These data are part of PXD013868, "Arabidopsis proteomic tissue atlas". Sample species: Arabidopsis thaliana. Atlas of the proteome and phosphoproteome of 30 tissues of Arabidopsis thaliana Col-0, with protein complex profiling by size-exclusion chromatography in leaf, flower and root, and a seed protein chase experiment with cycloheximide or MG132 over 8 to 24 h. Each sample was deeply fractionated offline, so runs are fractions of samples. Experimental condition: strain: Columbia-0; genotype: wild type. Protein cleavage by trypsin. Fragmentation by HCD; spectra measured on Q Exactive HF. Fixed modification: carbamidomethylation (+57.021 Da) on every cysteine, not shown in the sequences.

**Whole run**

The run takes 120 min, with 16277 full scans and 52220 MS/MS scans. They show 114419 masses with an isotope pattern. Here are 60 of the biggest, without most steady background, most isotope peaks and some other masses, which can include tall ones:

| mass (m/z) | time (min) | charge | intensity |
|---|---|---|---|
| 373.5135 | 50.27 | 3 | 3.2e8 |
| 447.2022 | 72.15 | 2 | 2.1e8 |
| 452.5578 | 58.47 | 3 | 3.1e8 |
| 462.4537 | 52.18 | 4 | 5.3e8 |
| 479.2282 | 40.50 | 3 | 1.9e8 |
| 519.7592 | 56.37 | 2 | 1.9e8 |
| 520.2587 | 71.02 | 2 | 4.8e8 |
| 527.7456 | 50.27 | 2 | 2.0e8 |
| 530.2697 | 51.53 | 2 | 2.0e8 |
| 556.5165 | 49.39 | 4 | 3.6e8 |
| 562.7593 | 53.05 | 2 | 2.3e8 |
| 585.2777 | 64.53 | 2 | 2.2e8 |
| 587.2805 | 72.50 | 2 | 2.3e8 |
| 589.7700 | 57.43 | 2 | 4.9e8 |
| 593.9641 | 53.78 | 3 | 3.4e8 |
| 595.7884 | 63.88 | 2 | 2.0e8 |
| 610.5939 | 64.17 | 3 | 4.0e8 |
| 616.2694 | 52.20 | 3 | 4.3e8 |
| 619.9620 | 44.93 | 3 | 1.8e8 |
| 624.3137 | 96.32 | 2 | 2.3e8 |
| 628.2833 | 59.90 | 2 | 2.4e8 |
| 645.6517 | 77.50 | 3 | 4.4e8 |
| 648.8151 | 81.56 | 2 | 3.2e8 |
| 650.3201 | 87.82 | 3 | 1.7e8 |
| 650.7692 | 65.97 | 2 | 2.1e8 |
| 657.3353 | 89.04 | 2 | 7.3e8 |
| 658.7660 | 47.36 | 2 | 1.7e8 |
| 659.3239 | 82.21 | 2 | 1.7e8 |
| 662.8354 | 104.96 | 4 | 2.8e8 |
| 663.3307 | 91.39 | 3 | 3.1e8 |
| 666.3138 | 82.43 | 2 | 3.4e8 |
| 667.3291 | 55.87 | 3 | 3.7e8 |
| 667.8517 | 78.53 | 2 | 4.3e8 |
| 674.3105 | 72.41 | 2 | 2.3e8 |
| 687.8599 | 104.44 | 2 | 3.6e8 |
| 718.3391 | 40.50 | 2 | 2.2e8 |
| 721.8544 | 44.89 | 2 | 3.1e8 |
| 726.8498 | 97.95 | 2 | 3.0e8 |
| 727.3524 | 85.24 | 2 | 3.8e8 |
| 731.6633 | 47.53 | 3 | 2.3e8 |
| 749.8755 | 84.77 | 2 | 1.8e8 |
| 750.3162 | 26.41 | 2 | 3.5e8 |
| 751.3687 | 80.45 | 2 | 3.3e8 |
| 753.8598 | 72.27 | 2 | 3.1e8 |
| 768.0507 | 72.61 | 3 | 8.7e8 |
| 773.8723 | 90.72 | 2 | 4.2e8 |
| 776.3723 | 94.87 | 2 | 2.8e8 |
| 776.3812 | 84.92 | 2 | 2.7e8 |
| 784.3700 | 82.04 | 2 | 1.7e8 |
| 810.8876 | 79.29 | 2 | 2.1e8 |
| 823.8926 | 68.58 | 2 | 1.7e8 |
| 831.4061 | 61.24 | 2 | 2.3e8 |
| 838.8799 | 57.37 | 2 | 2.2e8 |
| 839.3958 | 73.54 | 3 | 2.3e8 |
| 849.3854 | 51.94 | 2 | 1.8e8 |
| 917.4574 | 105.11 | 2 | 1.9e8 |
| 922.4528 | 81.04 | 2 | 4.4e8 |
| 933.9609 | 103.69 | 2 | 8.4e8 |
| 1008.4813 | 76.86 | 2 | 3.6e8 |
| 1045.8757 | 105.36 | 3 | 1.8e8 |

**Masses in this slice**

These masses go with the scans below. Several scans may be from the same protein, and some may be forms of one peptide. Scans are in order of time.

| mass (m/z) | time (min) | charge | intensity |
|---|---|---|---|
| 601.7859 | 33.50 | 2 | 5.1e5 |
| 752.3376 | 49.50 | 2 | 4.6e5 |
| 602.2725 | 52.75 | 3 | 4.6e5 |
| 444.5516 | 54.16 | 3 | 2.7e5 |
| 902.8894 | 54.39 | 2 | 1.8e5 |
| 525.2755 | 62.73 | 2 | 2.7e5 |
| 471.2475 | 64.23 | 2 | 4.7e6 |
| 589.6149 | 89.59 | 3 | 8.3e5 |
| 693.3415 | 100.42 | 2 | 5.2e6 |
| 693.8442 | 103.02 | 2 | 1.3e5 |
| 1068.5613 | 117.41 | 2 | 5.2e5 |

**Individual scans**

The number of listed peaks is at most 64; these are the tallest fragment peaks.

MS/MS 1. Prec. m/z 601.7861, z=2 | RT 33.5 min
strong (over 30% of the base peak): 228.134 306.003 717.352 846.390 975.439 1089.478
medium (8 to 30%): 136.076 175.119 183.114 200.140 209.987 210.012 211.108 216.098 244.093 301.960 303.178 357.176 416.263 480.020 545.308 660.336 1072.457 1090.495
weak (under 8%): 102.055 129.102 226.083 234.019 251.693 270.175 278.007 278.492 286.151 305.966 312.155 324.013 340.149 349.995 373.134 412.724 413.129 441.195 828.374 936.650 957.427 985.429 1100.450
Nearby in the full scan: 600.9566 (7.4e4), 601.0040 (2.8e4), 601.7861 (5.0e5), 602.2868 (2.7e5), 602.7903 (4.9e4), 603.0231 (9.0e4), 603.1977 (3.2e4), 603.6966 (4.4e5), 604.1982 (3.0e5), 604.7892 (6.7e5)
Fragment assignments: 175.119 (y1) | 303.178 (y2) | 416.263 (y3) | 545.308 (y4) | 660.336 (y5) | 717.352 (y6) | 846.390 (y7) | 975.439 (y8) | 1089.478 (y9) | 228.134 (b2) | 357.176 (b3) | 286.151 (y2-NH3) | 828.374 (y7-H2O) | 957.427 (y8-H2O) | 1072.457 (y9-NH3) | 211.108 (b2-NH3) | 340.149 (b3-NH3) | 200.140 (a2) | 216.098 (int(NE-CO)) | 226.083 (int(NE-H2O)) | 244.093 (int(NE)) | 373.134 (int(NEE)) | 102.055 (immonium E)
Best candidate: INEEGDEIQR
Conf.: 0.99

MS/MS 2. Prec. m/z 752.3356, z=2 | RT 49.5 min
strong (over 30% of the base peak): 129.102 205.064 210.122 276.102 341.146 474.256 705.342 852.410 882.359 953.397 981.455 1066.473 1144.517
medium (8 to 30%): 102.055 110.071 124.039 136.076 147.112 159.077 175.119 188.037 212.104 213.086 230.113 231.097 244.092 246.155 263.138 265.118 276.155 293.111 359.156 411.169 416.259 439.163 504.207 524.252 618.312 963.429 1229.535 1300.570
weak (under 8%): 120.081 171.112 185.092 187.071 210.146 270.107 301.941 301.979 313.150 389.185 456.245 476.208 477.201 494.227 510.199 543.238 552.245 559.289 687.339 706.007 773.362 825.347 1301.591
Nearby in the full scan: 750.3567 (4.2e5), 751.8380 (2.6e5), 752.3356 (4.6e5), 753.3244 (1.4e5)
Fragment assignments: 147.112 (y1) | 276.155 (y2) | 474.256 (y4) | 618.312 (y6) | 705.342 (y7) | 852.410 (y8) | 981.455 (y9) | 1144.517 (y10) | 230.113 (b3) | 359.156 (b4) | 129.102 (y1-H2O) | 456.245 (y4-H2O) | 687.339 (y7-H2O) | 212.104 (b3-H2O) | 341.146 (b4-H2O) | 504.207 (b5-H2O) | 102.055 (immonium E) | 120.081 (immonium F) | 136.076 (immonium Y)
Best candidate: AGTEYEFSGSPTEK via the M+1 peak
Conf.: 0.99

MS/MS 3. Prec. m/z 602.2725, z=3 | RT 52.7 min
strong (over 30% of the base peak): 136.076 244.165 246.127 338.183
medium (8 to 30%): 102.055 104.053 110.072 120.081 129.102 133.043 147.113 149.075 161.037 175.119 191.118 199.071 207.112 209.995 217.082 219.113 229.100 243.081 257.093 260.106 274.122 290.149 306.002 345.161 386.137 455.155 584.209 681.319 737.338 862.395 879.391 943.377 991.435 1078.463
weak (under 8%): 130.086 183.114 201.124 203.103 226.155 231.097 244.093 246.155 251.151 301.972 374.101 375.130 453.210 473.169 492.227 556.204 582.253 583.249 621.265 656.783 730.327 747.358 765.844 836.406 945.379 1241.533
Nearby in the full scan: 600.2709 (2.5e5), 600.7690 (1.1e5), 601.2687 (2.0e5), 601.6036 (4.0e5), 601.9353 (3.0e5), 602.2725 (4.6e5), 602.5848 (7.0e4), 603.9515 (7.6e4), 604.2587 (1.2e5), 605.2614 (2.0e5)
Fragment assignments: 147.113 (y1) | 747.358 (y6) | 862.395 (y7) | 991.435 (y8) | 1078.463 (y9) | 1241.533 (y10) | 621.265 (y10++) | 656.783 (y11++) | 730.327 (y12++) | 765.844 (y13++) | 274.122 (b2) | 345.161 (b3) | 492.227 (b4) | 129.102 (y1-H2O) | 130.086 (y1-NH3) | 133.043 (a1) | 246.127 (a2) | 290.149 (int(AFA)) | 453.210 (int(AFAY)) | 102.055 (immonium E) | 120.081 (immonium F) | 136.076 (immonium Y)
Best candidate: CIAFAYSEDNEDNKK via the M+1 peak
Conf.: 0.90

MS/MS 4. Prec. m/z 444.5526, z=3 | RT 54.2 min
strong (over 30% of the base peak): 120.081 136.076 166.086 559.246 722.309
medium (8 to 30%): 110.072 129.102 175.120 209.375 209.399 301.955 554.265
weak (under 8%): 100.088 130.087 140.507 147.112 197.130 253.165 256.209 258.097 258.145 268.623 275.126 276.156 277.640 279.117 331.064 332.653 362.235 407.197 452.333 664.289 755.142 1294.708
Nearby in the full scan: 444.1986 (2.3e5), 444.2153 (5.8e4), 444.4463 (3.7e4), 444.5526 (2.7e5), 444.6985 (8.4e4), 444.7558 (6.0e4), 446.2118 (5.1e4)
Fragment assignments: 147.112 (y1) | 276.156 (y2) | 407.197 (y3) | 554.265 (y4) | 277.640 (y4++) | 275.126 (b2) | 268.623 (b4++) | 664.289 (b5) | 332.653 (b5++) | 129.102 (y1-H2O) | 130.087 (y1-NH3) | 258.145 (y2-H2O) | 110.072 (immonium H) | 120.081 (immonium F)
Best candidate: HHFNQLFMEK via the M+1 peak
Conf.: 0.99

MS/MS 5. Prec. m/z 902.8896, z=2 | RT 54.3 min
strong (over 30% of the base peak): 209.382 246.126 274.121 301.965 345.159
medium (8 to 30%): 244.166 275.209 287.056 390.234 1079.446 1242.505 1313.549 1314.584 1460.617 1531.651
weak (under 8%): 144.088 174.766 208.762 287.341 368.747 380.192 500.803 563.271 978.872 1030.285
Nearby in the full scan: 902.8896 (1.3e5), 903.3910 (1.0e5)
Fragment assignments: 275.209 (y2) | 390.234 (y3) | 1079.446 (y9) | 1242.505 (y10) | 1313.549 (y11) | 1460.617 (y12) | 1531.651 (y13) | 274.121 (b2) | 345.159 (b3) | 246.126 (a2)
Best candidate: CIAFAYSEDNEDN[Deamidated]KK
Conf.: 0.98

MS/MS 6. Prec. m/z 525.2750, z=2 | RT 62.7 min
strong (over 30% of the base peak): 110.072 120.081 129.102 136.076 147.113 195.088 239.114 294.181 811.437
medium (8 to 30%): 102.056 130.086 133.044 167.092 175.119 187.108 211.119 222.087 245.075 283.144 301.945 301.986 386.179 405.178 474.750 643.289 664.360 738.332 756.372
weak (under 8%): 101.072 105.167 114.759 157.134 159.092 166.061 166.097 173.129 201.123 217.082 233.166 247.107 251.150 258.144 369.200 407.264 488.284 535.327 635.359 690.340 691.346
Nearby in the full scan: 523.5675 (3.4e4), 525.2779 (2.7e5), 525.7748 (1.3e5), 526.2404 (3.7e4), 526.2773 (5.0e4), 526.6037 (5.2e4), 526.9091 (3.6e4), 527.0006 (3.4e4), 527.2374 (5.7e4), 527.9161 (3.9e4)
Fragment assignments: 147.113 (y1) | 294.181 (y2) | 407.264 (y3) | 535.327 (y4) | 664.360 (y5) | 811.437 (y6) | 474.750 (y7++) | 239.114 (b2) | 386.179 (b3) | 643.289 (b5) | 756.372 (b6) | 129.102 (y1-H2O) | 130.086 (y1-NH3) | 211.119 (a2) | 405.178 (int(FEQ)) | 101.072 (immonium Q) | 102.056 (immonium E) | 110.072 (immonium H) | 120.081 (immonium F)
Best candidate: THFEQLFK
Conf.: 0.99

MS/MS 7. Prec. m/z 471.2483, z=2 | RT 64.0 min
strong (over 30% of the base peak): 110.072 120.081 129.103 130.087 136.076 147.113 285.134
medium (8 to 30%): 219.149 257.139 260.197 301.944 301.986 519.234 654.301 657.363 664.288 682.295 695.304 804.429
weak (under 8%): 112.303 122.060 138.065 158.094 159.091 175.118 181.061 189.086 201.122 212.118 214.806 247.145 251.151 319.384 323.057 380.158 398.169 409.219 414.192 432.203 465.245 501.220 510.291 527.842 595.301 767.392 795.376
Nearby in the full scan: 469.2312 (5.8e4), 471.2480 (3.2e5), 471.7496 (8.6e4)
Fragment assignments: 147.113 (y1) | 260.197 (y2) | 510.291 (y4) | 657.363 (y5) | 804.429 (y6) | 285.134 (b2) | 432.203 (b3) | 519.234 (b4) | 682.295 (b5) | 795.376 (b6) | 129.103 (y1-H2O) | 130.087 (y1-NH3) | 414.192 (b3-H2O) | 501.220 (b4-H2O) | 664.288 (b5-H2O) | 257.139 (a2) | 654.301 (a5) | 767.392 (a6) | 380.158 (int(FSY-H2O)) | 398.169 (int(FSY)) | 110.072 (immonium H) | 120.081 (immonium F) | 136.076 (immonium Y)
Best candidate: HFFSYLK
Conf.: 0.99

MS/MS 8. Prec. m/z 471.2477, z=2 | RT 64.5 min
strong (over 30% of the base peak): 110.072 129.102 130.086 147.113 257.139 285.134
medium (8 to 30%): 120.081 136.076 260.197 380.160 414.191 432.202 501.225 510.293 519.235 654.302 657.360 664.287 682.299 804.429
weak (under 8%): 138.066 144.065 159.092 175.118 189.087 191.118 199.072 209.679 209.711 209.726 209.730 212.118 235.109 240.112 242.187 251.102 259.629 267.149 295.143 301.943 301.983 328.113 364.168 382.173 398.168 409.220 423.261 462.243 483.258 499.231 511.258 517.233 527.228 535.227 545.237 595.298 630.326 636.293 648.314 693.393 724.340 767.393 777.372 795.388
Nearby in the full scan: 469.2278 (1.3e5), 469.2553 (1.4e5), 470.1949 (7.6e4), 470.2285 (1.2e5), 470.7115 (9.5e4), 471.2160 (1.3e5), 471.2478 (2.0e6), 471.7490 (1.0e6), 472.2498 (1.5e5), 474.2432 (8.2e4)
Same precursor as scan 7. The peaks in common include scan 7's b4, b5, b6, y1, y2, y4, y5 and y6.
Fragment assignments: 147.113 (y1) | 260.197 (y2) | 423.261 (y3) | 510.293 (y4) | 657.360 (y5) | 804.429 (y6) | 285.134 (b2) | 432.202 (b3) | 519.235 (b4) | 682.299 (b5) | 795.388 (b6) | 129.102 (y1-H2O) | 130.086 (y1-NH3) | 242.187 (y2-H2O) | 414.191 (b3-H2O) | 501.225 (b4-H2O) | 664.287 (b5-H2O) | 777.372 (b6-H2O) | 257.139 (a2) | 654.302 (a5) | 462.243 (parent-H2O++) | 235.109 (int(FS)) | 251.102 (int(SY)) | 267.149 (int(FF-CO)) | 295.143 (int(FF)) | 364.168 (int(FFS-H2O)) | 380.160 (int(FSY-H2O)) | 382.173 (int(FFS)) | 398.168 (int(FSY)) | 511.258 (int(FSYL)) | 545.237 (int(FFSY)) | 110.072 (immonium H) | 120.081 (immonium F) | 136.076 (immonium Y)
Best candidate: HFFSYLK
Conf.: 0.99

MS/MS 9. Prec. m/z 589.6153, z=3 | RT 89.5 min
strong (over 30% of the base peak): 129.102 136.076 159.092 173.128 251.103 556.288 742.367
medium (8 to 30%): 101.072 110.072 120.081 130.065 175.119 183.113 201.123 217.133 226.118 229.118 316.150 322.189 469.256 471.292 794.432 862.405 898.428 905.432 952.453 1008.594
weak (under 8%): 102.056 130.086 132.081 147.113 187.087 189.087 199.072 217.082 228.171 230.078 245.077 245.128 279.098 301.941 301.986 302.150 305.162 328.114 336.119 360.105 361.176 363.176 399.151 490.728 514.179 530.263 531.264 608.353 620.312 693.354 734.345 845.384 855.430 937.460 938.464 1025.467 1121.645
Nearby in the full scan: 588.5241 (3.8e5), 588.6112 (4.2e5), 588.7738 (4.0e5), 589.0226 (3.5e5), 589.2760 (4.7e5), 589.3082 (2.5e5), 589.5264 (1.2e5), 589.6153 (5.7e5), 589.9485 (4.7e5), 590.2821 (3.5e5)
Fragment assignments: 175.119 (y1) | 322.189 (y2) | 469.256 (y3) | 556.288 (y4) | 742.367 (y5) | 905.432 (y6) | 228.171 (b2) | 734.345 (b6) | 862.405 (b7) | 1025.467 (b8) | 305.162 (y2-NH3) | 363.176 (y5-NH3++) | 845.384 (b7-NH3) | 230.078 (int(DN)) | 101.072 (immonium Q) | 120.081 (immonium F) | 136.076 (immonium Y) | 159.092 (immonium W)
Best candidate: VKDNYNQYWSFFR
Conf.: 0.99

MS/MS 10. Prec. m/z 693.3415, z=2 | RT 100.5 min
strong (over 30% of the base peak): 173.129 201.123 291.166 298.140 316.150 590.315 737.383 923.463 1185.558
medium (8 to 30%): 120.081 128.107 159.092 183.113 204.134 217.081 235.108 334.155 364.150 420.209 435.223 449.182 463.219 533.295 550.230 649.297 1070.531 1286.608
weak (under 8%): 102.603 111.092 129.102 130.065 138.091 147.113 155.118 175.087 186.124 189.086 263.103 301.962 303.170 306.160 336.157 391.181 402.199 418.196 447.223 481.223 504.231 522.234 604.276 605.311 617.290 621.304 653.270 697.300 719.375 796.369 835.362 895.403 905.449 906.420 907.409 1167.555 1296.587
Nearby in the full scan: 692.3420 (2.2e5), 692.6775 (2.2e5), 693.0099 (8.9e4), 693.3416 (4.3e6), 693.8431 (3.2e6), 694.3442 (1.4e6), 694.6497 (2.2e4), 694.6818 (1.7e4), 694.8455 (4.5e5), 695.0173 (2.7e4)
Fragment assignments: 147.113 (y1) | 204.134 (y2) | 291.166 (y3) | 420.209 (y4) | 533.295 (y5) | 590.315 (y6) | 737.383 (y7) | 923.463 (y8) | 1070.531 (y9) | 1185.558 (y10) | 1286.608 (y11) | 201.123 (b2) | 316.150 (b3) | 463.219 (b4) | 649.297 (b5) | 796.369 (b6) | 129.102 (y1-H2O) | 186.124 (y2-H2O) | 402.199 (y4-H2O) | 719.375 (y7-H2O) | 905.449 (y8-H2O) | 1167.555 (y10-H2O) | 183.113 (b2-H2O) | 298.140 (b3-H2O) | 173.129 (a2) | 435.223 (a4) | 621.304 (a5) | 189.086 (int(TD-CO)) | 217.081 (int(TD)) | 235.108 (int(DF-CO)) | 263.103 (int(DF)) | 306.160 (int(FW-CO)) | 334.155 (int(FW)) | 364.150 (int(TDF)) | 447.223 (int(FGLE)) | 449.182 (int(DFW)) | 481.223 (int(FWF)) | 550.230 (int(TDFW)) | 120.081 (immonium F) | 159.092 (immonium W)
Best candidate: VTDFWFGLESGK
Conf.: 0.99

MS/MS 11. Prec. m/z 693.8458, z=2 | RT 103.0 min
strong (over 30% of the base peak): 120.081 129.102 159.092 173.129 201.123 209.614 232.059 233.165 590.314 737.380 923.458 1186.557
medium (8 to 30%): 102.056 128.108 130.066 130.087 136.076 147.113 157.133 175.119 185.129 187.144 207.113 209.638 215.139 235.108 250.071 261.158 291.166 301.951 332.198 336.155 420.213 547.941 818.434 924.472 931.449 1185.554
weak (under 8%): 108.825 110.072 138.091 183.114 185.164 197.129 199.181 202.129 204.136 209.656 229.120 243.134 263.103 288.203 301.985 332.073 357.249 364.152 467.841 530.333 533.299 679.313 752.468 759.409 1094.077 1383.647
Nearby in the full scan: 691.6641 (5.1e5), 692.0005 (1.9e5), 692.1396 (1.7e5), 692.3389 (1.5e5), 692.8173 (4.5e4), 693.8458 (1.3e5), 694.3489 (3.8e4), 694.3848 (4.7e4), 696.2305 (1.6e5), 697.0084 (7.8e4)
Fragment assignments: 147.113 (y1) | 204.136 (y2) | 291.166 (y3) | 420.213 (y4) | 533.299 (y5) | 590.314 (y6) | 737.380 (y7) | 923.458 (y8) | 1185.554 (y10) | 201.123 (b2) | 129.102 (y1-H2O) | 130.087 (y1-NH3) | 183.114 (b2-H2O) | 173.129 (a2) | 215.139 (int(LE-CO)) | 235.108 (int(DF-CO)) | 243.134 (int(LE)) | 263.103 (int(DF)) | 364.152 (int(TDF)) | 102.056 (immonium E) | 120.081 (immonium F) | 159.092 (immonium W) | 1186.557 (y10 iso1)
Best candidate: VTDFWFGLESGK via the M+1 peak
Conf.: 0.99

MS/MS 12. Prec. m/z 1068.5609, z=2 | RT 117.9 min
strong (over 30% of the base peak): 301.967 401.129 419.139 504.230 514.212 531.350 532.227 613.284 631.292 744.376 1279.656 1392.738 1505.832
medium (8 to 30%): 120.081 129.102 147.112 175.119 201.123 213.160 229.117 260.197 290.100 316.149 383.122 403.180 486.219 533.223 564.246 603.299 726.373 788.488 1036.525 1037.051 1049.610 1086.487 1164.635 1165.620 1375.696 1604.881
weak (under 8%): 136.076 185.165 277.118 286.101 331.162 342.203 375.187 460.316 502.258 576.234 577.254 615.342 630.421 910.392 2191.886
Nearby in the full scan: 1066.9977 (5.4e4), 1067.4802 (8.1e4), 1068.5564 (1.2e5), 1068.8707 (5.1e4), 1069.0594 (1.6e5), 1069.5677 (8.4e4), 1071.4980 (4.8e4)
Fragment assignments: 147.112 (y1) | 260.197 (y2) | 460.316 (y4) | 531.350 (y5) | 630.421 (y6) | 788.488 (y8) | 1049.610 (y10) | 1164.635 (y11) | 1279.656 (y12) | 1392.738 (y13) | 1505.832 (y14) | 1604.881 (y15) | 419.139 (b4) | 532.227 (b5) | 631.292 (b6) | 744.376 (b7) | 129.102 (y1-H2O) | 1375.696 (y13-NH3) | 286.101 (b3-H2O) | 401.129 (b4-H2O) | 514.212 (b5-H2O) | 613.284 (b6-H2O) | 726.373 (b7-H2O) | 504.230 (a5) | 603.299 (a6) | 185.165 (int(IV-CO)) | 201.123 (int(TV)) | 213.160 (int(IV)) | 229.117 (int(DI)) | 290.100 (int(SSD)) | 316.149 (int(SDI)) | 342.203 (int(ILD)) | 403.180 (int(SSDI)) | 120.081 (immonium F)
Best candidate: ESSDIVILDDNFASVATVLK
Conf.: 0.99

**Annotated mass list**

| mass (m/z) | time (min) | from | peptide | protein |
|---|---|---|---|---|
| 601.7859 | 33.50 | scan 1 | INEEGDEIQR | ACA13 |
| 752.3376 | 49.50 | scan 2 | AGTEYEFSGSPTEK via the M+1 peak | ACA13 |
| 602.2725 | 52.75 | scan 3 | CIAFAYSEDNEDNKK via the M+1 peak | ACA13 |
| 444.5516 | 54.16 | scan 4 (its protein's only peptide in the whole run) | HHFNQLFMEK via the M+1 peak | PLIM2B (rests on one peptide) |
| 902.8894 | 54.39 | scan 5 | CIAFAYSEDNEDN[Deamidated]KK | ACA13 |
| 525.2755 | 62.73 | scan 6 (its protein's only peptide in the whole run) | THFEQLFK | PLIM2B (or a close relative) (rests on one peptide) |
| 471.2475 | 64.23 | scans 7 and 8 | HFFSYLK | ACA13 |
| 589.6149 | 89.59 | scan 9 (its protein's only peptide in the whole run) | VKDNYNQYWSFFR | SMT3 (rests on one peptide) |
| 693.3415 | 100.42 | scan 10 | VTDFWFGLESGK | ACA13 |
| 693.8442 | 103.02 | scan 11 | VTDFWFGLESGK via the M+1 peak | ACA13 |
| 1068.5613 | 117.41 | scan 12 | ESSDIVILDDNFASVATVLK | ACA13 (or a close relative) |

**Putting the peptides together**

- Scans 1, 2, 3, 5, 7, 8, 10, 11 and 12: 6 peptides of Putative calcium-transporting ATPase 13, plasma membrane-type (ACA13, Q9LIK7). These scans cover residues 121-130, 461-472, 501-514, 614-628, 774-793 and 1006-1012 of its 1017 residues. 1 of the peptides could also come from a close relative.
- Scans 4 and 6: 2 peptides of LIM domain-containing protein PLIM2b (PLIM2B, Q1ECF5). These scans cover residues 60-67 and 154-163 of its 205 residues. 1 of the peptides could also come from a close relative.